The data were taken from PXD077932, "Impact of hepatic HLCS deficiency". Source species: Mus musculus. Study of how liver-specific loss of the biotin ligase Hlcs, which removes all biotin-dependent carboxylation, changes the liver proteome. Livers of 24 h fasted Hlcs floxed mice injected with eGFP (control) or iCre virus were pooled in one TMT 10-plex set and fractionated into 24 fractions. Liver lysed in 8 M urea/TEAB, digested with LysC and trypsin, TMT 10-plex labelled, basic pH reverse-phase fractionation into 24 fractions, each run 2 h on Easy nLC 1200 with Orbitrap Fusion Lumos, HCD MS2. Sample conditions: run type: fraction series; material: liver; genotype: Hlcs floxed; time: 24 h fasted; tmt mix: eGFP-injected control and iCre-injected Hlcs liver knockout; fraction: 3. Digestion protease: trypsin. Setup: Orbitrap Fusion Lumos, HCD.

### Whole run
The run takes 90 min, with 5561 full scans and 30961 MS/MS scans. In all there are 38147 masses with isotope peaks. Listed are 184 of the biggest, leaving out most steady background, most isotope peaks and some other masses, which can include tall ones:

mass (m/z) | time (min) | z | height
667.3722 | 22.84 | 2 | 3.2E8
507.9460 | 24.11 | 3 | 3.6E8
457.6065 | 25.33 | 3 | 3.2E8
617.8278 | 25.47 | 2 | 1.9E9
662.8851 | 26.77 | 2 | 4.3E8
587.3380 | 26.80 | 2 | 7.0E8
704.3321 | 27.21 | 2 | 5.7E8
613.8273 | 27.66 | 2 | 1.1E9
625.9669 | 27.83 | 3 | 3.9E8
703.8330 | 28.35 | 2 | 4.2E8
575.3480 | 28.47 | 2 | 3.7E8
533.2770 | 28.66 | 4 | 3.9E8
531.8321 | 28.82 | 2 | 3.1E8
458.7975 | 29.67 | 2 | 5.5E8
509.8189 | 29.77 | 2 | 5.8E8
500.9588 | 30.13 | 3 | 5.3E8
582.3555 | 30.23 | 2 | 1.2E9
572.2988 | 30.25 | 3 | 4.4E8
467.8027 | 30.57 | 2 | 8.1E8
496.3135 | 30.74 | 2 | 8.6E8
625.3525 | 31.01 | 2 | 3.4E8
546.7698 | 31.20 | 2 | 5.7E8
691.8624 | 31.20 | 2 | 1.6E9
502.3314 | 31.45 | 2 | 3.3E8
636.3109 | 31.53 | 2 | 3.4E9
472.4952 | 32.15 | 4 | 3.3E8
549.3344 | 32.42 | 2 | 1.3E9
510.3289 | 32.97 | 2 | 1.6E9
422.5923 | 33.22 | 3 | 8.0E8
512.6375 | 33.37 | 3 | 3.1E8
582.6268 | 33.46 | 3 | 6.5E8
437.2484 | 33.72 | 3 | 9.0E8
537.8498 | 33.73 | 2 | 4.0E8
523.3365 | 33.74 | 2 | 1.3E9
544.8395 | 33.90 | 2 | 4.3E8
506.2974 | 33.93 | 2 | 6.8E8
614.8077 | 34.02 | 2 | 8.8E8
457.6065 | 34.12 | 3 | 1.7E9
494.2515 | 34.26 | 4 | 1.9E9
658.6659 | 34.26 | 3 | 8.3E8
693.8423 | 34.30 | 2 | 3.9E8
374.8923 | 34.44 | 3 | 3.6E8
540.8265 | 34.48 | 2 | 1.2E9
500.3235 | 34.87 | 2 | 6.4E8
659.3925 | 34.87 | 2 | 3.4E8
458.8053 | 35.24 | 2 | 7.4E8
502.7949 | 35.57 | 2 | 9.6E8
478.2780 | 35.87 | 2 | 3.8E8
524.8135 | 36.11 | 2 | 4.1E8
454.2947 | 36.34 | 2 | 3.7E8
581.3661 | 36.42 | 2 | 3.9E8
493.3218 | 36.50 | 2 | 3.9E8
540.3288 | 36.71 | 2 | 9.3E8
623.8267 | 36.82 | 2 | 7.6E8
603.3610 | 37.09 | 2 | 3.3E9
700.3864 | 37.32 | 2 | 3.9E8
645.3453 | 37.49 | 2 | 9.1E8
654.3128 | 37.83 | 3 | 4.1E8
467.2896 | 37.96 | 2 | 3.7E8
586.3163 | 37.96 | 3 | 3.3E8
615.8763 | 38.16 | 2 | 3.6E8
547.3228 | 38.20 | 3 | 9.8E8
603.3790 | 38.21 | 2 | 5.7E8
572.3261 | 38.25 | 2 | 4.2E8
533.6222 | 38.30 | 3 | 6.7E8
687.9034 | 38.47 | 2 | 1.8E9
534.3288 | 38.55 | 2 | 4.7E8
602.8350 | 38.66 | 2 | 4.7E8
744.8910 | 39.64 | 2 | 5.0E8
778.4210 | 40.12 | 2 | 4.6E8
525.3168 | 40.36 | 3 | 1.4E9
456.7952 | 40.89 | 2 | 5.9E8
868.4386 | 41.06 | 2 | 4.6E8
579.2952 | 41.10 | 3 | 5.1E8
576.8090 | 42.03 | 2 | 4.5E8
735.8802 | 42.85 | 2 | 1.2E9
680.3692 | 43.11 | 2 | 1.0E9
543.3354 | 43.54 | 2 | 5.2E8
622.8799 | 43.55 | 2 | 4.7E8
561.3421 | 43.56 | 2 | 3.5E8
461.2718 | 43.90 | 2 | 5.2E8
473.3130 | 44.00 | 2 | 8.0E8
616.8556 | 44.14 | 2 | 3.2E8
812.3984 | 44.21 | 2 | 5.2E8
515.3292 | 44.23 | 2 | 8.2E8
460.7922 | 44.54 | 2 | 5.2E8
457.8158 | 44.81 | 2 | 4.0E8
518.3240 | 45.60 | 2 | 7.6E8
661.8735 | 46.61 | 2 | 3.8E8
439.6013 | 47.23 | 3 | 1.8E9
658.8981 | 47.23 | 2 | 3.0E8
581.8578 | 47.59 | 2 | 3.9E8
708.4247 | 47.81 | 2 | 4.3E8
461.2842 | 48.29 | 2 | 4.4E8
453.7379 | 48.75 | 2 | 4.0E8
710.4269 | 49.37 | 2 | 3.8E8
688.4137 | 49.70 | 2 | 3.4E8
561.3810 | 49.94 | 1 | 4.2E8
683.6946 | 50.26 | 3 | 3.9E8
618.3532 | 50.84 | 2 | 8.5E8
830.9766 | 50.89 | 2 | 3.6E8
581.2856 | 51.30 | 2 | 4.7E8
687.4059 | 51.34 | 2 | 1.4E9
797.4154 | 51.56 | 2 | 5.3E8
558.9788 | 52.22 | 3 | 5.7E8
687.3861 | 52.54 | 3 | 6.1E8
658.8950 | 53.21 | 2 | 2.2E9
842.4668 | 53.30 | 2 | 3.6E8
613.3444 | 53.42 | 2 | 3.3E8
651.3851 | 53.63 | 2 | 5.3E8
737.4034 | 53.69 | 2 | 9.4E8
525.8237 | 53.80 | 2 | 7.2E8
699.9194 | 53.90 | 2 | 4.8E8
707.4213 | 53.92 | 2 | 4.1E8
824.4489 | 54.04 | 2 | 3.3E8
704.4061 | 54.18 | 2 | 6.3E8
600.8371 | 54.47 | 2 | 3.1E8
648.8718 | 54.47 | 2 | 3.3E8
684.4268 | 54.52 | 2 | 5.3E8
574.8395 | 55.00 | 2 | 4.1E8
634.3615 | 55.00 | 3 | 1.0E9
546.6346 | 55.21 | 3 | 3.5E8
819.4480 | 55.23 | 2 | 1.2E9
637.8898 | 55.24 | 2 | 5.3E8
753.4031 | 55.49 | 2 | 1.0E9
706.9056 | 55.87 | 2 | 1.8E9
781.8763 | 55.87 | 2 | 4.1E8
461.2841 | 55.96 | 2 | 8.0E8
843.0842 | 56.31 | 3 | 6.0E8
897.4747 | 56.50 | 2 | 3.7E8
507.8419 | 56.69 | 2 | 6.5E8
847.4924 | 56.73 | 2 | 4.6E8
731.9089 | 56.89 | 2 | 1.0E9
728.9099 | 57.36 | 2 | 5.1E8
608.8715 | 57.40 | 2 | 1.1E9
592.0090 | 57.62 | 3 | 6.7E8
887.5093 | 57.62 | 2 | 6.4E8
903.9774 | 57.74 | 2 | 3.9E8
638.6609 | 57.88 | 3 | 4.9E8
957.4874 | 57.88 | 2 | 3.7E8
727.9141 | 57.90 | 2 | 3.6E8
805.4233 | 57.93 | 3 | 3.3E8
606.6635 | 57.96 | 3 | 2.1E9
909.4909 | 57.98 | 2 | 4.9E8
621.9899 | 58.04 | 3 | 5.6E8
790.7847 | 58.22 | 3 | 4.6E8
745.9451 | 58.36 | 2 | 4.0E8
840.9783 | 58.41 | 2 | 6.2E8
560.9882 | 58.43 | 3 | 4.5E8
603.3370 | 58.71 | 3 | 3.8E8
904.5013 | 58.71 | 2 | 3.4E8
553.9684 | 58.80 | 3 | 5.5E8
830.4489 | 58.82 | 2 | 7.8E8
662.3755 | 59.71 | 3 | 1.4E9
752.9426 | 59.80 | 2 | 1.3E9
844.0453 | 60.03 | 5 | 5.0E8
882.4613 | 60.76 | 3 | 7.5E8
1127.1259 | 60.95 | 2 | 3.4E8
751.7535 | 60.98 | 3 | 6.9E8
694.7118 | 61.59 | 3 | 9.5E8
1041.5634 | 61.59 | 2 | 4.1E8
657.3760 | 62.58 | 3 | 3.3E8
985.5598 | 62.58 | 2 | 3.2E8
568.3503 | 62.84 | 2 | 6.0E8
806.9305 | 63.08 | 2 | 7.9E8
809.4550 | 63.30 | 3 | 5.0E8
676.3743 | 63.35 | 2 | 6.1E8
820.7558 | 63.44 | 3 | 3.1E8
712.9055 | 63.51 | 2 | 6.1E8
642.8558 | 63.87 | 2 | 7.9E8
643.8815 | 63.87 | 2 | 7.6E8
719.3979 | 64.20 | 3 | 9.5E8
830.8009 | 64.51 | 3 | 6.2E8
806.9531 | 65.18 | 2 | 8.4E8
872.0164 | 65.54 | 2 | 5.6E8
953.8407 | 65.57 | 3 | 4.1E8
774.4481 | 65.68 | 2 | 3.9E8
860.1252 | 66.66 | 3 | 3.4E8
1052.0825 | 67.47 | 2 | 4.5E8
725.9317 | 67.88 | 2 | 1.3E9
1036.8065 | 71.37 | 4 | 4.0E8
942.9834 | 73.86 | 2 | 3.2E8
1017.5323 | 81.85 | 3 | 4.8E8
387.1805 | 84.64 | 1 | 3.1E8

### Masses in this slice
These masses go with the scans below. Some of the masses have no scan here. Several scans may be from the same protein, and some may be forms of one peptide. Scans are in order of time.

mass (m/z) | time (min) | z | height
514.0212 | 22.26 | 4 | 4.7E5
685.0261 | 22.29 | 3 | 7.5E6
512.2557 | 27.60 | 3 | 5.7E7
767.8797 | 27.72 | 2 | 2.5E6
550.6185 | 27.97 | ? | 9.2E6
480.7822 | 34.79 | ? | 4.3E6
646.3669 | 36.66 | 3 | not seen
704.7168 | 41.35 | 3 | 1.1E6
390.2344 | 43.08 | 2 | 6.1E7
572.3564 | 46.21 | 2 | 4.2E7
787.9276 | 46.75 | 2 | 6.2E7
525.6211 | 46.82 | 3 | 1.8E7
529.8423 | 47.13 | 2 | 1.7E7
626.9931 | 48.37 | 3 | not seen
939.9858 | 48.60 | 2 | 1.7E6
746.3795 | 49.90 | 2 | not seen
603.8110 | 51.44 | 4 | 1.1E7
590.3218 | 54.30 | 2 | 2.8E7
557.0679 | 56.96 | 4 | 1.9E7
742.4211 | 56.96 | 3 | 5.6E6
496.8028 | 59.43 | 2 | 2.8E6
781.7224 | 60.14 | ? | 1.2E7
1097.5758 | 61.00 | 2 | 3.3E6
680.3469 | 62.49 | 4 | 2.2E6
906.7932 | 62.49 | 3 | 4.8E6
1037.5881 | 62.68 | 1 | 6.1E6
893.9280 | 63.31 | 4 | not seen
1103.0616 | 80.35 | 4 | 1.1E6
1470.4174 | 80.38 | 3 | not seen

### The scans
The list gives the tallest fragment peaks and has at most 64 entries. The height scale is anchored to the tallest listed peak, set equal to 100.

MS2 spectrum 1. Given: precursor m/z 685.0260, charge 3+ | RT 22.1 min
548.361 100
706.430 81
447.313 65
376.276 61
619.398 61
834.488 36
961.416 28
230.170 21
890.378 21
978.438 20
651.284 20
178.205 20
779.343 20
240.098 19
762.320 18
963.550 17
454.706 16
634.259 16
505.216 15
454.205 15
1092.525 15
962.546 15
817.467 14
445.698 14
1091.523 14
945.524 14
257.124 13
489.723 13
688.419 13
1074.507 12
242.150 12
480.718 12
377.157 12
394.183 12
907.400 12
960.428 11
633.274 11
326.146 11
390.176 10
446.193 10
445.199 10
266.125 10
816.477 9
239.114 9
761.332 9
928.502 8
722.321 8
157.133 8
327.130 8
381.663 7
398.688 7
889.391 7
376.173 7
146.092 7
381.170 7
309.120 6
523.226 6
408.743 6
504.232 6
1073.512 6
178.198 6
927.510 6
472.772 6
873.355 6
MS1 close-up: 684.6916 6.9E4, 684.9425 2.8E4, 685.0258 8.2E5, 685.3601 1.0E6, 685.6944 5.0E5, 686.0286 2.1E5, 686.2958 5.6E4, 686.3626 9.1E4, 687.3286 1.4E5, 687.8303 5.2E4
Ions assigned:
m/z 376.276: y1
m/z 447.313: y2
m/z 548.361: y3
m/z 619.398: y4
m/z 706.430: y5
m/z 834.488: y6
m/z 962.546: y7
m/z 257.124: b2
m/z 394.183: b3
m/z 651.284: b5
m/z 326.146: b5^2+
m/z 779.343: b6
m/z 390.176: b6^2+
m/z 907.400: b7
m/z 454.205: b7^2+
m/z 978.438: b8
m/z 489.723: b8^2+
m/z 1091.523: b9
m/z 688.419: y5-18
m/z 816.477: y6-18
m/z 817.467: y6-17
m/z 408.743: y6-18^2+
m/z 945.524: y7-17
m/z 472.772: y7-18^2+
m/z 239.114: b2-18
m/z 240.098: b2-17
m/z 376.173: b3-18
m/z 377.157: b3-17
m/z 504.232: b4-18
m/z 505.216: b4-17
m/z 633.274: b5-18
m/z 634.259: b5-17
m/z 761.332: b6-18
m/z 762.320: b6-17
m/z 381.170: b6-18^2+
m/z 381.663: b6-17^2+
m/z 889.391: b7-18
m/z 890.378: b7-17
m/z 445.199: b7-18^2+
m/z 960.428: b8-18
m/z 961.416: b8-17
m/z 480.718: b8-18^2+
m/z 1073.512: b9-18
m/z 242.150: internal-LQ
m/z 266.125: internal-QH
m/z 523.226: internal-QHQE
m/z 230.170: tag ion
m/z 454.706: b7^2+ M+1
m/z 963.550: y7 M+1
m/z 1092.525: b9 M+1
Plausible peptides:
- QQHQEQQALQQSATAK[TMT6plex] (firm, 99%)

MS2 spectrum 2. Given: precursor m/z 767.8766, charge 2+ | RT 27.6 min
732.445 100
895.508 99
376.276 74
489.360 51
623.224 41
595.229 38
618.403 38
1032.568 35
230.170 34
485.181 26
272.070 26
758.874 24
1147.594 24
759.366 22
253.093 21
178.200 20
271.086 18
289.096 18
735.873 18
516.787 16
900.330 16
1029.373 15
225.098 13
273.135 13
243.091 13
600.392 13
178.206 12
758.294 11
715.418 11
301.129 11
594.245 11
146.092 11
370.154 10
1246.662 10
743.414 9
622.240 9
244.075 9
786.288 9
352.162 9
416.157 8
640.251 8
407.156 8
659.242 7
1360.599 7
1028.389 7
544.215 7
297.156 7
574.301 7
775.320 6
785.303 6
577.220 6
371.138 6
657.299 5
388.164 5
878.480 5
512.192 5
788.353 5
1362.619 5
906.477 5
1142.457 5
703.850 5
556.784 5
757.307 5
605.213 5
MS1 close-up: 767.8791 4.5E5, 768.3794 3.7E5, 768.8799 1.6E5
Ions assigned:
m/z 376.276: y1
m/z 489.360: y2
m/z 618.403: y3
m/z 732.445: y4
m/z 895.508: y5
m/z 1032.568: y6
m/z 516.787: y6^2+
m/z 1147.594: y7
m/z 574.301: y7^2+
m/z 1246.662: y8
m/z 703.850: y9^2+
m/z 289.096: b2
m/z 388.164: b3
m/z 640.251: b5
m/z 600.392: y3-18
m/z 715.418: y4-17
m/z 878.480: y5-17
m/z 271.086: b2-18
m/z 272.070: b2-17
m/z 370.154: b3-18
m/z 371.138: b3-17
m/z 485.181: b4-18
m/z 622.240: b5-18
m/z 623.224: b5-17
m/z 785.303: b6-18
m/z 786.288: b6-17
m/z 900.330: b7-17
m/z 1028.389: b8-18
m/z 1029.373: b8-17
m/z 1142.457: b9-17
m/z 758.874: precursor-18^2+
m/z 759.366: precursor-17^2+
m/z 225.098: internal-DH-28
m/z 253.093: internal-DH
m/z 273.135: internal-HY-28
m/z 301.129: internal-HY
m/z 352.162: internal-VDH
m/z 407.156: internal-YNE
m/z 416.157: internal-DHY
m/z 512.192: internal-C[Carbamidomethyl]VDH
m/z 544.215: internal-HYNE
m/z 230.170: tag ion
Plausible peptides:
- QC[Carbamidomethyl]VDHYNEIK[TMT6plex] (firm, 99%)

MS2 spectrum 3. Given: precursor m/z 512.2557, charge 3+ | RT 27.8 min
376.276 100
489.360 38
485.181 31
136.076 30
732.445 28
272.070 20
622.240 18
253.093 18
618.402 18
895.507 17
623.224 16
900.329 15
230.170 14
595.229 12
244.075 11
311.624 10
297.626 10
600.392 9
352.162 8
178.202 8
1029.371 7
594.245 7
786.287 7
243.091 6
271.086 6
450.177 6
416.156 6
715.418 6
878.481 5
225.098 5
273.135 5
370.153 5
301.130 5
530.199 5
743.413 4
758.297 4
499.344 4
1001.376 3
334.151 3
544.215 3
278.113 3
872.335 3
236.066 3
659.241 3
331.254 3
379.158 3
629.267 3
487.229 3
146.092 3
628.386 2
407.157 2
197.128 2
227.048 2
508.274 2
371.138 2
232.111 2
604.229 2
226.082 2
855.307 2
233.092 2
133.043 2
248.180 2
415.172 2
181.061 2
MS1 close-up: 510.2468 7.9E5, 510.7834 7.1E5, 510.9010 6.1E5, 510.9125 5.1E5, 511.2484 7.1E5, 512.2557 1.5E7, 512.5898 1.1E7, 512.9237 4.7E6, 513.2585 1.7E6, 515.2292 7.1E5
Same neutral mass as scan 2, in a different charge state and at about the same time. Recurring here: that scan's y1, y2, y3, y4 and y5.
Ions assigned:
m/z 376.276: y1
m/z 489.360: y2
m/z 618.402: y3
m/z 732.445: y4
m/z 895.507: y5
m/z 600.392: y3-18
m/z 715.418: y4-17
m/z 878.481: y5-17
m/z 508.274: y6-17^2+
m/z 271.086: b2-18
m/z 272.070: b2-17
m/z 370.153: b3-18
m/z 371.138: b3-17
m/z 485.181: b4-18
m/z 622.240: b5-18
m/z 623.224: b5-17
m/z 311.624: b5-18^2+
m/z 786.287: b6-17
m/z 900.329: b7-17
m/z 450.177: b7-18^2+
m/z 1029.371: b8-17
m/z 225.098: internal-DH-28
m/z 253.093: internal-DH
m/z 273.135: internal-HY-28
m/z 278.113: internal-YN
m/z 301.130: internal-HY
m/z 352.162: internal-VDH
m/z 407.157: internal-YNE
m/z 415.172: internal-HYN
m/z 416.156: internal-DHY
m/z 530.199: internal-DHYN
m/z 544.215: internal-HYNE
m/z 133.043: imm C(cam)
m/z 136.076: imm Y
m/z 230.170: tag ion
Plausible peptides:
- QC[Carbamidomethyl]VDHYNEIK[TMT6plex] (firm, 99%)

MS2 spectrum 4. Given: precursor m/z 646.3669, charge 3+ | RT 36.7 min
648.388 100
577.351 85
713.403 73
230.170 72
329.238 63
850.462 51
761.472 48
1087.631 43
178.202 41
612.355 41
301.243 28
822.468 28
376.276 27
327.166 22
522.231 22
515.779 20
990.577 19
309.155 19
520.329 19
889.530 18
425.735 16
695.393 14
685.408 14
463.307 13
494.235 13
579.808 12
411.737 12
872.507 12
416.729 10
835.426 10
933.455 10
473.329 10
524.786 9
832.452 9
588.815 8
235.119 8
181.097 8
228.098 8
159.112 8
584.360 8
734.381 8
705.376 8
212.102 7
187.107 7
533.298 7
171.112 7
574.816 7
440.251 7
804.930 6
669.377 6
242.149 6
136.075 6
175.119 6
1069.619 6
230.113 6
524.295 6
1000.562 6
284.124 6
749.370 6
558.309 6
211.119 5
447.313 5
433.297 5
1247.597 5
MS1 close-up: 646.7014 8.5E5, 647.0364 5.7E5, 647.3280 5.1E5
Ions assigned:
m/z 376.276: y1
m/z 463.307: y2
m/z 520.329: y3
m/z 577.351: y4
m/z 648.388: y5
m/z 761.472: y6
m/z 889.530: y7
m/z 990.577: y8
m/z 1087.631: y9
m/z 804.930: y14^2+
m/z 329.238: b1
m/z 612.355: b4
m/z 713.403: b5
m/z 850.462: b6
m/z 425.735: b6^2+
m/z 524.786: b8^2+
m/z 588.815: b9^2+
m/z 872.507: y7-17
m/z 1069.619: y9-18
m/z 695.393: b5-18
m/z 832.452: b6-18
m/z 416.729: b6-18^2+
m/z 515.779: b8-18^2+
m/z 579.808: b9-18^2+
m/z 301.243: a1
m/z 584.360: a4
m/z 685.408: a5
m/z 822.468: a6
m/z 212.102: internal-TQ-18
m/z 230.113: internal-TQ
m/z 235.119: internal-HP
m/z 242.149: internal-QL
m/z 284.124: internal-PGE
m/z 309.155: internal-PTQ-18
m/z 327.166: internal-PTQ
m/z 440.251: internal-PTQL
m/z 522.231: internal-PGETH
m/z 230.170: tag ion
Plausible peptides:
- [TMT6plex]-VPGETHPTQLAGGSK[TMT6plex] (firm, 99%)

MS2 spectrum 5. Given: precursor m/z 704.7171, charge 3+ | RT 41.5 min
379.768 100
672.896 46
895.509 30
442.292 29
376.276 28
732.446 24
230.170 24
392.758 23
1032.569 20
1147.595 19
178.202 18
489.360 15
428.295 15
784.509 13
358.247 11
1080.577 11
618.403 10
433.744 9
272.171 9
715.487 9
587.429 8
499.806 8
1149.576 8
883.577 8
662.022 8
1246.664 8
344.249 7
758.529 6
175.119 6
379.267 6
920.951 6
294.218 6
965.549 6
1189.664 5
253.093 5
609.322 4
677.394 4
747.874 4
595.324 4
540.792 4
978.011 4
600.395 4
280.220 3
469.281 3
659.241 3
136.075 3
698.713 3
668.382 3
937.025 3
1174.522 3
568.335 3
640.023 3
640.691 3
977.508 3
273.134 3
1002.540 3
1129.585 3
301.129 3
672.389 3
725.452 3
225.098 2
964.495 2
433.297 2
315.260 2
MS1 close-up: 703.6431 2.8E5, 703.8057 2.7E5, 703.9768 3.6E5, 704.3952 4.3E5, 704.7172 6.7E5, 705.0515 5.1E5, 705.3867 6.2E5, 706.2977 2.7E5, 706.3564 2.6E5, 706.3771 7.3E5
Relative to scan 3, this peptide measures about 577.38 Da heavier. Shared peaks include that scan's y1, y2, y3, y4 and y5.
Ions assigned:
m/z 376.276: y1
m/z 489.360: y2
m/z 618.403: y3
m/z 732.446: y4
m/z 895.509: y5
m/z 1032.569: y6
m/z 1147.595: y7
m/z 1246.664: y8
m/z 587.429: b1
m/z 294.218: b1^2+
m/z 715.487: b2
m/z 358.247: b2^2+
m/z 433.744: b3^2+
m/z 965.549: b4
m/z 1080.577: b5
m/z 540.792: b5^2+
m/z 609.322: b6^2+
m/z 747.874: b8^2+
m/z 600.395: y3-18
m/z 1129.585: y7-18
m/z 698.713: precursor-18^3+
m/z 136.075: imm Y
m/z 230.170: tag ion
Plausible peptides:
- [TMT6plex]-K[TMT6plex]QC[Trioxidation]VDHYNEIK[TMT6plex] (good, 90%)

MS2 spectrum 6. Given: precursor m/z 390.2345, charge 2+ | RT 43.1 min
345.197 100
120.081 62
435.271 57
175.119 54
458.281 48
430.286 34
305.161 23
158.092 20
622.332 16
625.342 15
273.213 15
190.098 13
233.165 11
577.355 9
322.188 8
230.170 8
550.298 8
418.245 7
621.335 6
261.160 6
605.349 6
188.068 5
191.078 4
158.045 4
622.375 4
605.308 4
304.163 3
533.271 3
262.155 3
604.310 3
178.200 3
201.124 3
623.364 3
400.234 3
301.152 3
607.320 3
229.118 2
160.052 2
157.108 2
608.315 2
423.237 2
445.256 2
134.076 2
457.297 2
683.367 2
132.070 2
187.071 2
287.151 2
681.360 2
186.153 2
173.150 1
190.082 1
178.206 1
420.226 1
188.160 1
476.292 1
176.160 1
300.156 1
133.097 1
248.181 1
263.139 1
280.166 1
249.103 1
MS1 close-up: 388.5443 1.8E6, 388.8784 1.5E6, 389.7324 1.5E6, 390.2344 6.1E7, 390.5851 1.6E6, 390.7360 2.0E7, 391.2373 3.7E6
Ions assigned: -
Plausible peptides: unidentified

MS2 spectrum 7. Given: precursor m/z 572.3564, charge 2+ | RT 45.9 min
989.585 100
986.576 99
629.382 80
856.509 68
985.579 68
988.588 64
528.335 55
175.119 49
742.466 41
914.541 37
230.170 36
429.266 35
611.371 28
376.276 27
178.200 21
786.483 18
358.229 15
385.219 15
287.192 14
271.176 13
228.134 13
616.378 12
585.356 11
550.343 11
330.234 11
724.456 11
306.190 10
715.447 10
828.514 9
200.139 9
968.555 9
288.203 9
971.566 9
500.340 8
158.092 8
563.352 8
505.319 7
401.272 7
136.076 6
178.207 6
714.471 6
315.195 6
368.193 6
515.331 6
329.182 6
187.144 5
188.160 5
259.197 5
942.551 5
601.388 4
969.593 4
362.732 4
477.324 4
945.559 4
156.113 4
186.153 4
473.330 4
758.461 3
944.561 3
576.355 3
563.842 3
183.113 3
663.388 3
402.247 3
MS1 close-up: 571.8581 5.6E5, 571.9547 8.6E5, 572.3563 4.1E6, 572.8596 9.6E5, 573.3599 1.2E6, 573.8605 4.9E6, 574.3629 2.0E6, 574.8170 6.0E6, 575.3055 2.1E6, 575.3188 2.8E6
Ions assigned:
m/z 175.119: y1
m/z 288.203: y2
m/z 402.247: y3
m/z 515.331: y4
m/z 616.378: y5
m/z 715.447: y6
m/z 786.483: y7
m/z 287.192: b1
m/z 358.229: b2
m/z 429.266: b3
m/z 528.335: b4
m/z 629.382: b5
m/z 742.466: b6
m/z 856.509: b7
m/z 969.593: b8
m/z 158.092: y1-17
m/z 271.176: y2-17
m/z 385.219: y3-17
m/z 611.371: b5-18
m/z 724.456: b6-18
m/z 259.197: a1
m/z 330.234: a2
m/z 401.272: a3
m/z 500.340: a4
m/z 601.388: a5
m/z 714.471: a6
m/z 828.514: a7
m/z 563.352: precursor-18^2+
m/z 563.842: precursor-17^2+
m/z 200.139: internal-LN-28
m/z 228.134: internal-LN
m/z 329.182: internal-TLN
m/z 230.170: tag ion
Plausible peptides:
- [TMT6plex]-GAAVTLNIR (firm, 99%)

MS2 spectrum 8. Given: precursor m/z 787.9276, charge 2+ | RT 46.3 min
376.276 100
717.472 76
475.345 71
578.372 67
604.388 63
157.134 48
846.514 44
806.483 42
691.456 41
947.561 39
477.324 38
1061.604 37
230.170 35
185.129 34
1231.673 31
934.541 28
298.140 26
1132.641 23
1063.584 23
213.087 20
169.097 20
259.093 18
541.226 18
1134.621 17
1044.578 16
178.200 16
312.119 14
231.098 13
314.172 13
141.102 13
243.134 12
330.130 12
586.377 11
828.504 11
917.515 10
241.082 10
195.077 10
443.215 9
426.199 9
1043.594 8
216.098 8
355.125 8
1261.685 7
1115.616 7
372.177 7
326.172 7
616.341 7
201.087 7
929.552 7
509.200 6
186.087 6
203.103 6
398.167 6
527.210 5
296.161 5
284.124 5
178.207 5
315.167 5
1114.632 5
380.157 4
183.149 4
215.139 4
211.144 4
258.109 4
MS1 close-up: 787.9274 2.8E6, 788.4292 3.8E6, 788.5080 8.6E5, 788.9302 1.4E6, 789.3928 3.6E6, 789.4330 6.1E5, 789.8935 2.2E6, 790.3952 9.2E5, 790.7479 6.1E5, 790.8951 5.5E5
Ions assigned:
m/z 376.276: y1
m/z 475.345: y2
m/z 604.388: y3
m/z 717.472: y4
m/z 846.514: y5
m/z 947.561: y6
m/z 1061.604: y7
m/z 1132.641: y8
m/z 1261.685: y9
m/z 185.129: b2
m/z 314.172: b3
m/z 443.215: b4
m/z 586.377: y3-18
m/z 828.504: y5-18
m/z 929.552: y6-18
m/z 1043.594: y7-18
m/z 1044.578: y7-17
m/z 1114.632: y8-18
m/z 1115.616: y8-17
m/z 296.161: b3-18
m/z 157.134: a2
m/z 186.087: internal-AN
m/z 201.087: internal-EA
m/z 203.103: internal-TE-28
m/z 213.087: internal-TE-18
m/z 215.139: internal-LE-28
m/z 216.098: internal-NT
m/z 231.098: internal-TE
m/z 241.082: internal-EE-18
m/z 243.134: internal-LE
m/z 259.093: internal-EE
m/z 312.119: internal-EEA-18
m/z 330.130: internal-EEA
m/z 372.177: internal-LEE
m/z 230.170: tag ion
Plausible peptides:
- ALEEANTELEVK[TMT6plex] (firm, 99%)

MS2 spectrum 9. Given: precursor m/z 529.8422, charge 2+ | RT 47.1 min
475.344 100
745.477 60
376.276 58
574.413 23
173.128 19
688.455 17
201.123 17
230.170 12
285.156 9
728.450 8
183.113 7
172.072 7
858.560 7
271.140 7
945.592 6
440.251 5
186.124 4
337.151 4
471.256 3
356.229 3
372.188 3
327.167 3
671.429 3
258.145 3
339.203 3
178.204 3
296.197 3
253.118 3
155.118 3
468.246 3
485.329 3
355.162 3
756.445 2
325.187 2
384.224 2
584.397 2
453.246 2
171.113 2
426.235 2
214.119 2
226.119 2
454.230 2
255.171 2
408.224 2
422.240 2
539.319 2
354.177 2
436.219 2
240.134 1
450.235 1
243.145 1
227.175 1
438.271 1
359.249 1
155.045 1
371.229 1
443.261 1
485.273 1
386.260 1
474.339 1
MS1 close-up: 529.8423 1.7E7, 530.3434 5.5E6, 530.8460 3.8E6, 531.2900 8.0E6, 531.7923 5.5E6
Ions assigned:
m/z 376.276: y1
m/z 475.344: y2
m/z 574.413: y3
m/z 688.455: y4
m/z 745.477: y5
m/z 858.560: y6
m/z 945.592: y7
m/z 201.123: b2
m/z 371.229: b4
m/z 485.273: b5
m/z 359.249: y1-17
m/z 671.429: y4-17
m/z 728.450: y5-17
m/z 183.113: b2-18
m/z 296.197: b3-18
m/z 468.246: b5-17
m/z 173.128: a2
m/z 171.113: internal-IG
m/z 172.072: internal-GN
m/z 186.124: internal-NV-28
m/z 214.119: internal-NV
m/z 240.134: internal-SIG-18
m/z 258.145: internal-SIG
m/z 271.140: internal-GNV
m/z 285.156: internal-IGN
m/z 372.188: internal-SIGN
m/z 384.224: internal-IGNV
m/z 230.170: tag ion
Plausible peptides:
- ISIGNVVK[TMT6plex] (firm, 99%)

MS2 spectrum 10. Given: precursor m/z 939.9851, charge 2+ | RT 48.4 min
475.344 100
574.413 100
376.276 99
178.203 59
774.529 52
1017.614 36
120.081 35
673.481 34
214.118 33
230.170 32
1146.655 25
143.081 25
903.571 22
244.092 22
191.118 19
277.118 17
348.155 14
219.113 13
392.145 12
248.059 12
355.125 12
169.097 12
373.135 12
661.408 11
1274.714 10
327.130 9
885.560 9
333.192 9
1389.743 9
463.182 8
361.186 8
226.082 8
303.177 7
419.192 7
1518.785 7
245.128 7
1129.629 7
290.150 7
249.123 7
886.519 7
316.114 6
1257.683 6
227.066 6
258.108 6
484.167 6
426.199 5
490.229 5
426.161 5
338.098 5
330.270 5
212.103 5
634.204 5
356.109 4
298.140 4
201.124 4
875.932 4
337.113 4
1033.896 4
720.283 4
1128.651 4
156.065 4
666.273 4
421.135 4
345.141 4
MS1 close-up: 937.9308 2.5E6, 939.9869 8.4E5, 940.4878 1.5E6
Ions assigned:
m/z 376.276: y1
m/z 475.344: y2
m/z 574.413: y3
m/z 673.481: y4
m/z 774.529: y5
m/z 903.571: y6
m/z 1017.614: y7
m/z 1146.655: y8
m/z 1274.714: y9
m/z 1389.743: y10
m/z 1518.785: y11
m/z 143.081: b2
m/z 214.118: b3
m/z 361.186: b4
m/z 490.229: b5
m/z 885.560: y6-18
m/z 1128.651: y8-18
m/z 1129.629: y8-17
m/z 1257.683: y9-17
m/z 333.192: a4
m/z 191.118: internal-AF-28
m/z 201.124: internal-TV
m/z 219.113: internal-AF
m/z 244.092: internal-DQ
m/z 249.123: internal-FE-28
m/z 258.108: internal-QE
m/z 277.118: internal-FE
m/z 290.150: internal-AAF
m/z 327.130: internal-NET-18
m/z 345.141: internal-NET
m/z 348.155: internal-AFE
m/z 355.125: internal-EDQ-18
m/z 373.135: internal-EDQ
m/z 392.145: internal-FED
m/z 419.192: internal-AAFE
m/z 463.182: internal-AFED
m/z 120.081: imm F
m/z 230.170: tag ion
Plausible peptides:
- AAAFEDQENETVVVK[TMT6plex] (firm, 99%)

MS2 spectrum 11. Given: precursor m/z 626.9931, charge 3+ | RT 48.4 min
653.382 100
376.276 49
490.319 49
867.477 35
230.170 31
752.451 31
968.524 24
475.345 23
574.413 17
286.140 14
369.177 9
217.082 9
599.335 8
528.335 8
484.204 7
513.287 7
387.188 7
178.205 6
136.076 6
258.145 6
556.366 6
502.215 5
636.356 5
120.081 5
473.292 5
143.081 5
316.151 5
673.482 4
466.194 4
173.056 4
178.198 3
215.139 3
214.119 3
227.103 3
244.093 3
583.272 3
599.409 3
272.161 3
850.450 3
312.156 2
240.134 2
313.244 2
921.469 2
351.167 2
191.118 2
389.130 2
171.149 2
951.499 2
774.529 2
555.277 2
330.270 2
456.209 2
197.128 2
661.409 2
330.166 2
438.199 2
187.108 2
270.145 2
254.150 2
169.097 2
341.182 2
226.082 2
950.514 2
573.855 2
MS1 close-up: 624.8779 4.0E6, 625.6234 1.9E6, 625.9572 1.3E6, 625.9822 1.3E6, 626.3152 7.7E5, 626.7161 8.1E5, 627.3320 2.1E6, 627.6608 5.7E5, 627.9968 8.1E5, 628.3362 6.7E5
The same neutral mass as scan 10, in a different charge state and at about the same time. The peaks in common include scan 10's b2, b3, y1, y2, y3, y4 and y5.
Ions assigned:
m/z 376.276: y1
m/z 475.345: y2
m/z 574.413: y3
m/z 673.482: y4
m/z 774.529: y5
m/z 143.081: b2
m/z 214.119: b3
m/z 120.081: imm F
m/z 230.170: tag ion
Plausible peptides:
- AAAFEDQENETVVVK[TMT6plex] (firm, 99%)

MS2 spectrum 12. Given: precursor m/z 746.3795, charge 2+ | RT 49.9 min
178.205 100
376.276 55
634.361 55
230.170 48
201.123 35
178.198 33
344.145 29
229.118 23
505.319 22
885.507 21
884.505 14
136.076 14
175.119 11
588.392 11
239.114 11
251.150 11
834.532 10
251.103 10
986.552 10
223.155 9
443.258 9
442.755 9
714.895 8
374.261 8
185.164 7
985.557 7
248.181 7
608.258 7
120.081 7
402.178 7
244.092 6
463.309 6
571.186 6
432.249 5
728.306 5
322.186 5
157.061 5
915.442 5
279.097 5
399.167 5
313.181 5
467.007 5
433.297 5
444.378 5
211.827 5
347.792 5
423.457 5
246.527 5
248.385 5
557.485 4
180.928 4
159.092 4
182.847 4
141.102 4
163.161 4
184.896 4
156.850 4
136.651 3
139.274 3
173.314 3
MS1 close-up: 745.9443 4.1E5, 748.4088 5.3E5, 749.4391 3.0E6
Ions assigned:
m/z 376.276: y1
m/z 505.319: y2
m/z 634.361: y3
m/z 884.505: y5
m/z 442.755: y5^2+
m/z 985.557: y6
m/z 229.118: b2
m/z 344.145: b3
m/z 608.258: b5
m/z 201.123: a2
m/z 402.178: internal-YTH
m/z 136.076: imm Y
m/z 230.170: tag ion
m/z 443.258: y5^2+ M+1
Plausible peptides:
- DLDYTHLEEK[TMT6plex] (firm, 99%)

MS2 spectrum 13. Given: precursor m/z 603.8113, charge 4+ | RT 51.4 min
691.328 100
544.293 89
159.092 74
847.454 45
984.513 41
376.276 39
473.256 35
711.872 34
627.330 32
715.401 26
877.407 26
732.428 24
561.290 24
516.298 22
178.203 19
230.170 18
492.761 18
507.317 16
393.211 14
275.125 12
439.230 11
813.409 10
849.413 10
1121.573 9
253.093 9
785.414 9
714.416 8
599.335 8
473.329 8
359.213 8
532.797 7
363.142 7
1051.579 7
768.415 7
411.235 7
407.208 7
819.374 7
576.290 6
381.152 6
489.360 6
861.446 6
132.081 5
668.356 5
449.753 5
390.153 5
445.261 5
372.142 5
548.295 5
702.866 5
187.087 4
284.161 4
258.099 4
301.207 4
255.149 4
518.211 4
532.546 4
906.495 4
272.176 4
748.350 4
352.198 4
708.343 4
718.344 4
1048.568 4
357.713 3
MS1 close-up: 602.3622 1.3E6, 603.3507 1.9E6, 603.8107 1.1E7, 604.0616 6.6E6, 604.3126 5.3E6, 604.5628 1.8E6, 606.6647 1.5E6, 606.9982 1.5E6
Ions assigned:
m/z 376.276: y1
m/z 507.317: y2
m/z 732.428: y4
m/z 847.454: y5
m/z 984.513: y6
m/z 492.761: y6^2+
m/z 1121.573: y7
m/z 561.290: y7^2+
m/z 668.356: y9^2+
m/z 711.872: y10^2+
m/z 768.415: y11^2+
m/z 861.446: y12^2+
m/z 359.213: b1
m/z 473.256: b2
m/z 544.293: b3
m/z 691.328: b4
m/z 877.407: b5
m/z 714.416: y4-18
m/z 715.401: y4-17
m/z 702.866: y10-18^2+
m/z 627.330: b4-64
m/z 813.409: b5-64
m/z 445.261: a2
m/z 516.298: a3
m/z 849.413: a5
m/z 253.093: internal-HD
m/z 275.125: internal-HH
m/z 352.198: internal-TIH
m/z 381.152: internal-HDQ
m/z 390.153: internal-HHD
m/z 439.230: internal-STIH
m/z 518.211: internal-HHDQ
m/z 159.092: imm W
m/z 230.170: tag ion
Plausible peptides:
- [TMT6plex]-ENAM[Oxidation]WLSTIHHDQPMK[TMT6plex] (firm, 99%)

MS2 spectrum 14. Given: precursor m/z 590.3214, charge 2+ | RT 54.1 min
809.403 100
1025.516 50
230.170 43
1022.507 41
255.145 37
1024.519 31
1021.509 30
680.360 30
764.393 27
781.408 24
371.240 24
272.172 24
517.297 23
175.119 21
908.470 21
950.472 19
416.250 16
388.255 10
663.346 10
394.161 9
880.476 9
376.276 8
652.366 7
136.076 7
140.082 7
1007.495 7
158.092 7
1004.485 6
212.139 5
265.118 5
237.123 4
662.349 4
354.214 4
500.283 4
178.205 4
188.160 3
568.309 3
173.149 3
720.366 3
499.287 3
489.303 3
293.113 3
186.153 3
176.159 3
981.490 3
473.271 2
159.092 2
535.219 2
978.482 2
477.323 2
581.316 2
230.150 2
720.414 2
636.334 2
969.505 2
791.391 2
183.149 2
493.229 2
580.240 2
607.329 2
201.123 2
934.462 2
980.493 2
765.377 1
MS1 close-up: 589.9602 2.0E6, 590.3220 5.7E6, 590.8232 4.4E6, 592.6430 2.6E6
Ions assigned:
m/z 175.119: y1
m/z 272.172: y2
m/z 371.240: y3
m/z 500.283: y4
m/z 663.346: y5
m/z 764.393: y6
m/z 416.250: b1
m/z 517.297: b2
m/z 680.360: b3
m/z 809.403: b4
m/z 908.470: b5
m/z 158.092: y1-17
m/z 255.145: y2-17
m/z 354.214: y3-17
m/z 499.287: b2-18
m/z 662.349: b3-18
m/z 791.391: b4-18
m/z 388.255: a1
m/z 489.303: a2
m/z 652.366: a3
m/z 781.408: a4
m/z 880.476: a5
m/z 581.316: precursor-18^2+
m/z 237.123: internal-TY-28
m/z 265.118: internal-TY
m/z 293.113: internal-YE
m/z 394.161: internal-TYE
m/z 493.229: internal-TYEV
m/z 136.076: imm Y
m/z 159.092: imm W
m/z 230.170: tag ion
Plausible peptides:
- [TMT6plex]-WTYEVPR (firm, 99%)

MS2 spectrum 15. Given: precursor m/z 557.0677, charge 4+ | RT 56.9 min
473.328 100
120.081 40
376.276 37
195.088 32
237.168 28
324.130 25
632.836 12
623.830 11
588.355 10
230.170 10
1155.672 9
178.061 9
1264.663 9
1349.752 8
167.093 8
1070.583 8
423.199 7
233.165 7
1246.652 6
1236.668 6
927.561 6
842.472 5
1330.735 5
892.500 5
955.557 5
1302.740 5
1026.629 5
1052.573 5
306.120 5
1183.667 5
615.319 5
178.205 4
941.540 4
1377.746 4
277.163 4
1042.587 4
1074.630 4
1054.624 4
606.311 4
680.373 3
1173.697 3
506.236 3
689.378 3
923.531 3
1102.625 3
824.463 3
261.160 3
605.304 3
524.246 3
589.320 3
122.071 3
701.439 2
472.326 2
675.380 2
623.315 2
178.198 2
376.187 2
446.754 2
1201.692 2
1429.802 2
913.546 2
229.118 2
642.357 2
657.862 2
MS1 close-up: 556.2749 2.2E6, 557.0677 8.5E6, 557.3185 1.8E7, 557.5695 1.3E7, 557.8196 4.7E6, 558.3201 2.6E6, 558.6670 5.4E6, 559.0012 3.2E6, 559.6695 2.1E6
Ions assigned:
m/z 376.276: y1
m/z 473.328: y2
m/z 237.168: y2^2+
m/z 588.355: y3
m/z 701.439: y4
m/z 195.088: b2
m/z 324.130: b3
m/z 423.199: b4
m/z 524.246: b5
m/z 623.315: b6
m/z 892.500: b8
m/z 446.754: b8^2+
m/z 589.320: b11^2+
m/z 1264.663: b12
m/z 632.836: b12^2+
m/z 1377.746: b13
m/z 689.378: b13^2+
m/z 306.120: b3-18
m/z 506.236: b5-18
m/z 605.304: b6-18
m/z 1246.652: b12-18
m/z 623.830: b12-18^2+
m/z 680.373: b13-18^2+
m/z 167.093: a2
m/z 1236.668: a12
m/z 1349.752: a13
m/z 229.118: internal-EV
m/z 233.165: internal-IF-28
m/z 261.160: internal-IF
m/z 376.187: internal-FLD
m/z 120.081: imm F
m/z 230.170: tag ion
Plausible peptides:
- GHEVTVLRPSTSIFLDPK[TMT6plex] (firm, 99%)

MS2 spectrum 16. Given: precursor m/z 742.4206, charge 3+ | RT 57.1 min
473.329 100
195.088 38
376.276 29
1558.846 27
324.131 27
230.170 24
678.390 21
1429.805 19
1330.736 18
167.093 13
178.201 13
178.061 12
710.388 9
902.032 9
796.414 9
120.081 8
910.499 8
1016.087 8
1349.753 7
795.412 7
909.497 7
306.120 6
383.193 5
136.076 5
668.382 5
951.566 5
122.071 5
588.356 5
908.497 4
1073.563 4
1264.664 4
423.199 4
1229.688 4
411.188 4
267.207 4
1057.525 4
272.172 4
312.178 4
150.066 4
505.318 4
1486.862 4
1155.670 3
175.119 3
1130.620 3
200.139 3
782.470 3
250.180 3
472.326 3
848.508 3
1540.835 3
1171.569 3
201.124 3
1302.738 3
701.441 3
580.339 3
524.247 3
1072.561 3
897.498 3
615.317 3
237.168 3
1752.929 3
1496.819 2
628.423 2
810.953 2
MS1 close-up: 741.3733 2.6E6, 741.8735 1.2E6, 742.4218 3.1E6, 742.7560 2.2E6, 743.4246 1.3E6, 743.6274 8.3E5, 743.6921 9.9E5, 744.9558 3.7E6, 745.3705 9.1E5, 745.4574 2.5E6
The same neutral mass as scan 15, at another charge and at about the same time. Recurring here: scan 15's b4, b5, b12, y1, y2, y2^2+, y3 and y4.
Ions assigned:
m/z 376.276: y1
m/z 473.329: y2
m/z 237.168: y2^2+
m/z 588.356: y3
m/z 701.441: y4
m/z 848.508: y5
m/z 902.032: y14^2+
m/z 951.566: y15^2+
m/z 1016.087: y16^2+
m/z 195.088: b2
m/z 324.131: b3
m/z 423.199: b4
m/z 524.247: b5
m/z 1264.664: b12
m/z 1752.929: b16
m/z 306.120: b3-18
m/z 167.093: a2
m/z 201.124: internal-VT
m/z 120.081: imm F
m/z 230.170: tag ion
Plausible peptides:
- GHEVTVLRPSTSIFLDPK[TMT6plex] (firm, 99%)

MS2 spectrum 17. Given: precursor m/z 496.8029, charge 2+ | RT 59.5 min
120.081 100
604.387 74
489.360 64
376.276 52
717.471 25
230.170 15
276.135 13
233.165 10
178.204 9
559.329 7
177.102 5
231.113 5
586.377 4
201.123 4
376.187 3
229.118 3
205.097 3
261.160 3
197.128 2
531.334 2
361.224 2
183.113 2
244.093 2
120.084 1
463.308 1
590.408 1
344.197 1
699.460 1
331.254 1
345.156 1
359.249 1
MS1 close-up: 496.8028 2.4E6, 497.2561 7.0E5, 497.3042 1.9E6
Ions assigned:
m/z 376.276: y1
m/z 489.360: y2
m/z 604.387: y3
m/z 717.471: y4
m/z 276.135: b3
m/z 359.249: y1-17
m/z 586.377: y3-18
m/z 699.460: y4-18
m/z 177.102: internal-GF-28
m/z 201.123: internal-LD-28
m/z 205.097: internal-GF
m/z 229.118: internal-LD
m/z 233.165: internal-FL-28
m/z 261.160: internal-FL
m/z 376.187: internal-FLD
m/z 120.081: imm F
m/z 230.170: tag ion
Plausible peptides:
- AGFLDLK[TMT6plex] (good, 95%)

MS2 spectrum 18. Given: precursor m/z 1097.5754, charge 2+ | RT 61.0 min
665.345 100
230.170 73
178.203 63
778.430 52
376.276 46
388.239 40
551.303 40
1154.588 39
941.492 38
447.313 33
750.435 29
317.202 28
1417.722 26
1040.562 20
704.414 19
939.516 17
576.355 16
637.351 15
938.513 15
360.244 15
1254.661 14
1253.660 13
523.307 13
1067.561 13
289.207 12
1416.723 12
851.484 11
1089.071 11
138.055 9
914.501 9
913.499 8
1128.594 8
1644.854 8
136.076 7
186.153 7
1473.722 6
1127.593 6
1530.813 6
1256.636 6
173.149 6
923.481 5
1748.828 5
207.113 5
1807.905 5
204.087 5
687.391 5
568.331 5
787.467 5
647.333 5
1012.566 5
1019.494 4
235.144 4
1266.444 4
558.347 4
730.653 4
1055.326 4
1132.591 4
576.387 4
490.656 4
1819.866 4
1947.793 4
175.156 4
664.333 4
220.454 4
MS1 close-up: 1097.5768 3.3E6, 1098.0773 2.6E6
Ions assigned:
m/z 376.276: y1
m/z 447.313: y2
m/z 576.355: y3
m/z 704.414: y4
m/z 851.484: y5
m/z 938.513: y6
m/z 1067.561: y7
m/z 1154.588: y8
m/z 1253.660: y9
m/z 1416.723: y10
m/z 317.202: b1
m/z 388.239: b2
m/z 551.303: b3
m/z 665.345: b4
m/z 778.430: b5
m/z 941.492: b6
m/z 1040.562: b7
m/z 1127.593: b8
m/z 1256.636: b9
m/z 558.347: y3-18
m/z 687.391: y4-17
m/z 647.333: b4-18
m/z 923.481: b6-18
m/z 1473.722: b11-17
m/z 289.207: a1
m/z 360.244: a2
m/z 523.307: a3
m/z 637.351: a4
m/z 750.435: a5
m/z 913.499: a6
m/z 1012.566: a7
m/z 1089.071: precursor-17^2+
m/z 136.076: imm Y
m/z 230.170: tag ion
m/z 914.501: a6 M+1
m/z 939.516: y6 M+1
m/z 1128.594: b8 M+1
m/z 1254.661: y9 M+1
Plausible peptides:
- [TMT6plex]-SAYNIYVSESFQEAK[TMT6plex] (firm, 99%)

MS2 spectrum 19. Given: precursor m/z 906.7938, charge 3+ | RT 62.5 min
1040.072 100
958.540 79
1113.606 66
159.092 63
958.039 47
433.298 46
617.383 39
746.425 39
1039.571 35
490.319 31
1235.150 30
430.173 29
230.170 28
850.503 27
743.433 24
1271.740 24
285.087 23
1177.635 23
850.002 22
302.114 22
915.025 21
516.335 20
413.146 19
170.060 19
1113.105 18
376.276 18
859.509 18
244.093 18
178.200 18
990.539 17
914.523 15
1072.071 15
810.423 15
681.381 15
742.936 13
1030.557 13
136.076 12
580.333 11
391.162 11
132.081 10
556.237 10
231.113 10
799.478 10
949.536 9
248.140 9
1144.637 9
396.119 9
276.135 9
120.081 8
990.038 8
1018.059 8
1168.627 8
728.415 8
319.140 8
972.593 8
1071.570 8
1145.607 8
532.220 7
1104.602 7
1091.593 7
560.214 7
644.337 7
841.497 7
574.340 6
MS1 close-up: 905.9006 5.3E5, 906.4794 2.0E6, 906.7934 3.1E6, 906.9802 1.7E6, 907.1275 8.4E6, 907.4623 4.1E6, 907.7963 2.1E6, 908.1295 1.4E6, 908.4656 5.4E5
Ions assigned:
m/z 376.276: y1
m/z 433.298: y2
m/z 580.333: y3
m/z 681.381: y4
m/z 810.423: y5
m/z 746.425: y11^2+
m/z 990.038: y16^2+
m/z 1071.570: y17^2+
m/z 302.114: b2
m/z 430.173: b3
m/z 516.335: y3-64
m/z 617.383: y4-64
m/z 859.509: y6-64
m/z 972.593: y7-64
m/z 1271.740: y10-64
m/z 958.039: y16-64^2+
m/z 1039.571: y17-64^2+
m/z 413.146: b3-17
m/z 560.214: b4-17
m/z 391.162: internal-DQF
m/z 120.081: imm F
m/z 136.076: imm Y
m/z 159.092: imm W
m/z 230.170: tag ion
m/z 958.540: y16-64^2+ M+1
m/z 990.539: y16^2+ M+1
m/z 1072.071: y17^2+ M+1
Plausible peptides:
- WDQFYSETLGRPTTLIETM[Oxidation]GK[TMT6plex] (firm, 99%)

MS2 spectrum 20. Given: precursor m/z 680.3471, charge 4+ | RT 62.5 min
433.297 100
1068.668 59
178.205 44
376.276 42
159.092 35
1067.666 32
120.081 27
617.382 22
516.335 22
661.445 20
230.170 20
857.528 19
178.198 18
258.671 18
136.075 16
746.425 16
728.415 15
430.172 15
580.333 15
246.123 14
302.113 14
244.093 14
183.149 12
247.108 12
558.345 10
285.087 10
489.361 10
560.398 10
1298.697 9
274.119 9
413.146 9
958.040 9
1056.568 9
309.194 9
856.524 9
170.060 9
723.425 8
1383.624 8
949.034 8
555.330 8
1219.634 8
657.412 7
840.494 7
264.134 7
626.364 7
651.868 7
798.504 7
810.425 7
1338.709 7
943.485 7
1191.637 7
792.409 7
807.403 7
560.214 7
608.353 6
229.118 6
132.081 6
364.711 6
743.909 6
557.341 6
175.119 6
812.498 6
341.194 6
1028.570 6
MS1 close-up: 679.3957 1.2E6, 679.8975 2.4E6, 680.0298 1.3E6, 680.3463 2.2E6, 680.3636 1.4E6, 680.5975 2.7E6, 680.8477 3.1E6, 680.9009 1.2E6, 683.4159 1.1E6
The same neutral mass as scan 19, at another charge and at about the same time. The peaks in common include scan 19's b2, b3, y1, y2, y3, y5 and y11^2+.
Ions assigned:
m/z 376.276: y1
m/z 433.297: y2
m/z 580.333: y3
m/z 341.194: y4^2+
m/z 810.425: y5
m/z 746.425: y11^2+
m/z 302.113: b2
m/z 430.172: b3
m/z 1383.624: b11
m/z 516.335: y3-64
m/z 617.382: y4-64
m/z 309.194: y4-64^2+
m/z 792.409: y5-18
m/z 413.146: b3-17
m/z 560.214: b4-17
m/z 274.119: a2
m/z 120.081: imm F
m/z 136.075: imm Y
m/z 159.092: imm W
m/z 230.170: tag ion
Plausible peptides:
- WDQFYSETLGRPTTLIETM[Oxidation]GK[TMT6plex] (good, 90%)

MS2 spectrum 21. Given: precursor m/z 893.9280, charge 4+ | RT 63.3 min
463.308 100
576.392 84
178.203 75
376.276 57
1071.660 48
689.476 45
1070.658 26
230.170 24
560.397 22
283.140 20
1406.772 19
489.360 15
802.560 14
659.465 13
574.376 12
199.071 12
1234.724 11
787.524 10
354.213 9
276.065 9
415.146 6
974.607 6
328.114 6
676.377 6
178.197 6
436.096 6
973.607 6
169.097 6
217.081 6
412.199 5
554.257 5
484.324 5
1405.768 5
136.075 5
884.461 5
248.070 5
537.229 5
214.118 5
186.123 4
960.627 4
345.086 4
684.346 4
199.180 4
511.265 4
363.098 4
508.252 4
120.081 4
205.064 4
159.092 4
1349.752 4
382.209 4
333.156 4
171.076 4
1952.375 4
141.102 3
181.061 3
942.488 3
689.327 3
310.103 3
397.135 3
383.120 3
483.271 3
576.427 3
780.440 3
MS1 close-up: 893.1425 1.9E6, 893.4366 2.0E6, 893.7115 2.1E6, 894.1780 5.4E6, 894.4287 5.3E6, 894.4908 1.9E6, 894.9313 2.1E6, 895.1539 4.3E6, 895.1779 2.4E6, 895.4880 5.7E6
Ions assigned: -
Plausible peptides: none found

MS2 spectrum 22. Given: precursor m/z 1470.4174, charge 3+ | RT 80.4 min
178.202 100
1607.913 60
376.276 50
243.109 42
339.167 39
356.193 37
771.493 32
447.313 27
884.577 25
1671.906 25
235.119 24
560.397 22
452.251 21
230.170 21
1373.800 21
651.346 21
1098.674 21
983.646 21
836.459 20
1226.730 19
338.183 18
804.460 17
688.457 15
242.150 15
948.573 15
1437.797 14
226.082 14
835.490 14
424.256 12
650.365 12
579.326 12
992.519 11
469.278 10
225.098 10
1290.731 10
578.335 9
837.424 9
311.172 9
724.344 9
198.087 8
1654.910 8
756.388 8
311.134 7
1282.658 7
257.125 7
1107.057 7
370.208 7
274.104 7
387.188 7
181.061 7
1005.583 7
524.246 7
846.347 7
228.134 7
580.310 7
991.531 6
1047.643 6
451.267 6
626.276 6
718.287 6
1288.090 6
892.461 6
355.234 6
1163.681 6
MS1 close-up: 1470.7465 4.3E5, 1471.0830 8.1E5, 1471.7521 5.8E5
Ions assigned:
m/z 376.276: y1
m/z 447.313: y2
m/z 560.397: y3
m/z 688.457: y4
m/z 835.490: y5
m/z 948.573: y6
m/z 1047.643: y7
m/z 1290.731: y9
m/z 1437.797: y10
m/z 1671.906: y12
m/z 836.459: y12^2+
m/z 243.109: b2
m/z 356.193: b3
m/z 469.278: b4
m/z 771.493: y5-64
m/z 884.577: y6-64
m/z 983.646: y7-64
m/z 1098.674: y8-64
m/z 1226.730: y9-64
m/z 1373.800: y10-64
m/z 1607.913: y12-64
m/z 804.460: y12-64^2+
m/z 225.098: b2-18
m/z 226.082: b2-17
m/z 338.183: b3-18
m/z 339.167: b3-17
m/z 451.267: b4-18
m/z 452.251: b4-17
m/z 579.326: b5-18
m/z 580.310: b5-17
m/z 650.365: b6-18
m/z 651.346: b6-17
m/z 892.461: b9-18
m/z 991.531: b10-18
m/z 992.519: b10-17
m/z 228.134: internal-NL
m/z 235.119: internal-PH
m/z 242.150: internal-LQ
m/z 257.125: internal-QQ
m/z 274.104: internal-SGE
m/z 355.234: internal-LLQ
m/z 370.208: internal-LQQ
m/z 387.188: internal-SGEL
m/z 724.344: internal-PHFQDV
m/z 230.170: tag ion
Plausible peptides:
- QNLLQAAGNVGQASGELLQQIGESDTDPHFQDVLM[Oxidation]QLAK[TMT6plex] (good, 90%)

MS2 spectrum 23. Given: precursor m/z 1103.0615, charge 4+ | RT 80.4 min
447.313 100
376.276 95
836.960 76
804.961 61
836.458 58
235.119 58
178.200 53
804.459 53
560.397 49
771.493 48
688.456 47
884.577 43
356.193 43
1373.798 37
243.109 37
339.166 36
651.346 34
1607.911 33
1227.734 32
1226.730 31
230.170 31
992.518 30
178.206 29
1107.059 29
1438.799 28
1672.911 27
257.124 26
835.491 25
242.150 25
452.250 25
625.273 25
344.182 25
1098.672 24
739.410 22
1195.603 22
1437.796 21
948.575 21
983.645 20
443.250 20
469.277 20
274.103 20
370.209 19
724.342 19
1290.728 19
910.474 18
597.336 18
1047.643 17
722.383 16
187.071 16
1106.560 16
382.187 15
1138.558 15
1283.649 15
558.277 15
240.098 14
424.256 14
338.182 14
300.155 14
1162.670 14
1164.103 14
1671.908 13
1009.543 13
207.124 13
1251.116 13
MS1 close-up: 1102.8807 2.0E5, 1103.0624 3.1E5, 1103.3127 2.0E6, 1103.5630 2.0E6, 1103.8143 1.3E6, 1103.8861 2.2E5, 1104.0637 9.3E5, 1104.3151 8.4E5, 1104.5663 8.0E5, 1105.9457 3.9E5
The same neutral mass as scan 22, at another charge and at about the same time. The peaks in common include scan 22's y4, y5, y6, y7, y9, y10, y12 and y12^2+.
Ions assigned:
m/z 376.276: y1
m/z 447.313: y2
m/z 560.397: y3
m/z 688.456: y4
m/z 835.491: y5
m/z 948.575: y6
m/z 1047.643: y7
m/z 1162.670: y8
m/z 1290.728: y9
m/z 1437.796: y10
m/z 1671.908: y12
m/z 836.458: y12^2+
m/z 1138.558: y18^2+
m/z 243.109: b2
m/z 356.193: b3
m/z 469.277: b4
m/z 597.336: b5
m/z 739.410: b7
m/z 910.474: b9
m/z 1009.543: b10
m/z 771.493: y5-64
m/z 884.577: y6-64
m/z 983.645: y7-64
m/z 1098.672: y8-64
m/z 1226.730: y9-64
m/z 1373.798: y10-64
m/z 1607.911: y12-64
m/z 804.459: y12-64^2+
m/z 1106.560: y18-64^2+
m/z 338.182: b3-18
m/z 339.166: b3-17
m/z 452.250: b4-17
m/z 651.346: b6-17
m/z 722.383: b7-17
m/z 992.518: b10-17
m/z 187.071: internal-GE
m/z 207.124: internal-PH-28
m/z 235.119: internal-PH
m/z 242.150: internal-LQ
m/z 257.124: internal-QQ
m/z 274.103: internal-SGE
m/z 300.155: internal-GEL
m/z 370.209: internal-LQQ
m/z 382.187: internal-PHF
m/z 625.273: internal-PHFQD
m/z 724.342: internal-PHFQDV
m/z 230.170: tag ion
m/z 804.961: y12-64^2+ M+1
m/z 836.960: y12^2+ M+1
m/z 1107.059: y18-64^2+ M+1
m/z 1227.734: y9-64 M+1
m/z 1438.799: y10 M+1
m/z 1672.911: y12 M+1
Plausible peptides:
- QNLLQAAGNVGQASGELLQQIGESDTDPHFQDVLM[Oxidation]QLAK[TMT6plex] (firm, 99%)

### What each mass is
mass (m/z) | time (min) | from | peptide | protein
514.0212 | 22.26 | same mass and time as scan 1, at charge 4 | QQHQEQQALQQSATAK[TMT6plex] | Eea1
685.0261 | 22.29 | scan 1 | QQHQEQQALQQSATAK[TMT6plex] | Eea1
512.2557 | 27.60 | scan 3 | QC[Carbamidomethyl]VDHYNEIK[TMT6plex] | Ndufa10
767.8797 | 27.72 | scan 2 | QC[Carbamidomethyl]VDHYNEIK[TMT6plex] | Ndufa10
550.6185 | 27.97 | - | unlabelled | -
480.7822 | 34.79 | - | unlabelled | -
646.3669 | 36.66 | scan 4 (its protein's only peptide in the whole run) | [TMT6plex]-VPGETHPTQLAGGSK[TMT6plex] | Gnptg (rests on one peptide)
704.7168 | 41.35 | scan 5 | [TMT6plex]-K[TMT6plex]QC[Trioxidation]VDHYNEIK[TMT6plex] | Ndufa10
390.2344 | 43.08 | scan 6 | unlabelled | -
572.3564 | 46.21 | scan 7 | [TMT6plex]-GAAVTLNIR | Ugt2b36
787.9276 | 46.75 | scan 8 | ALEEANTELEVK[TMT6plex] | Krt14 (or a close relative), a contaminant
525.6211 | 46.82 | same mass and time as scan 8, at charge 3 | ALEEANTELEVK[TMT6plex] | Krt14 (or a close relative), a contaminant
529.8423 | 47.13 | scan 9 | ISIGNVVK[TMT6plex] | Tln1
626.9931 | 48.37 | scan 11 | AAAFEDQENETVVVK[TMT6plex] | Tln1
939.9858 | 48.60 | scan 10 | AAAFEDQENETVVVK[TMT6plex] | Tln1
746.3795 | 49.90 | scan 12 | DLDYTHLEEK[TMT6plex] | Eea1
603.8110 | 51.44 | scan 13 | [TMT6plex]-ENAM[Oxidation]WLSTIHHDQPMK[TMT6plex] | Ugt2b36
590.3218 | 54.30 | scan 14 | [TMT6plex]-WTYEVPR | Ugt2b36
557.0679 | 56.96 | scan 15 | GHEVTVLRPSTSIFLDPK[TMT6plex] | Ugt2b36
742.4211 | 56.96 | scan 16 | GHEVTVLRPSTSIFLDPK[TMT6plex] | Ugt2b36
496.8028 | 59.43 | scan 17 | AGFLDLK[TMT6plex] | Tln1
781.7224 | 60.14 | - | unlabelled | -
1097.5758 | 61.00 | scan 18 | [TMT6plex]-SAYNIYVSESFQEAK[TMT6plex] | Tfam
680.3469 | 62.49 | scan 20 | WDQFYSETLGRPTTLIETM[Oxidation]GK[TMT6plex] | Ugt2b36
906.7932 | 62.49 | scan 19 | WDQFYSETLGRPTTLIETM[Oxidation]GK[TMT6plex] | Ugt2b36
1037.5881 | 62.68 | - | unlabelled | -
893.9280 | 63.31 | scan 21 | unlabelled | -
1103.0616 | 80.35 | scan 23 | QNLLQAAGNVGQASGELLQQIGESDTDPHFQDVLM[Oxidation]QLAK[TMT6plex] | Tln1
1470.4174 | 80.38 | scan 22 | QNLLQAAGNVGQASGELLQQIGESDTDPHFQDVLM[Oxidation]QLAK[TMT6plex] | Tln1

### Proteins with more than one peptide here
- Scans 1 and 12: 2 peptides of Early endosome antigen 1 (Eea1, Q8BL66). These scans cover residues 315-324 and 488-503 of its 1411 residues.
- Scans 2, 3 and 5: 2 peptides of NADH dehydrogenase [ubiquinone] 1 alpha subcomplex subunit 10, mitochondrial (Ndufa10, Q99LC3). These scans cover residues 181-191 of its 355 residues.
- Scans 7, 13, 14, 15, 16, 19 and 20: 5 peptides of UDP-glucuronosyltransferase (Ugt2b36, Q3UEP4). These scans cover residues 50-67, 97-103, 233-253, 411-419 and 441-456 of its 530 residues.
- Scans 9, 10, 11, 17, 22 and 23: 4 peptides of Talin-1 (Tln1, P26039). These scans cover residues 8-15, 257-263, 635-673 and 2477-2491 of its 2541 residues.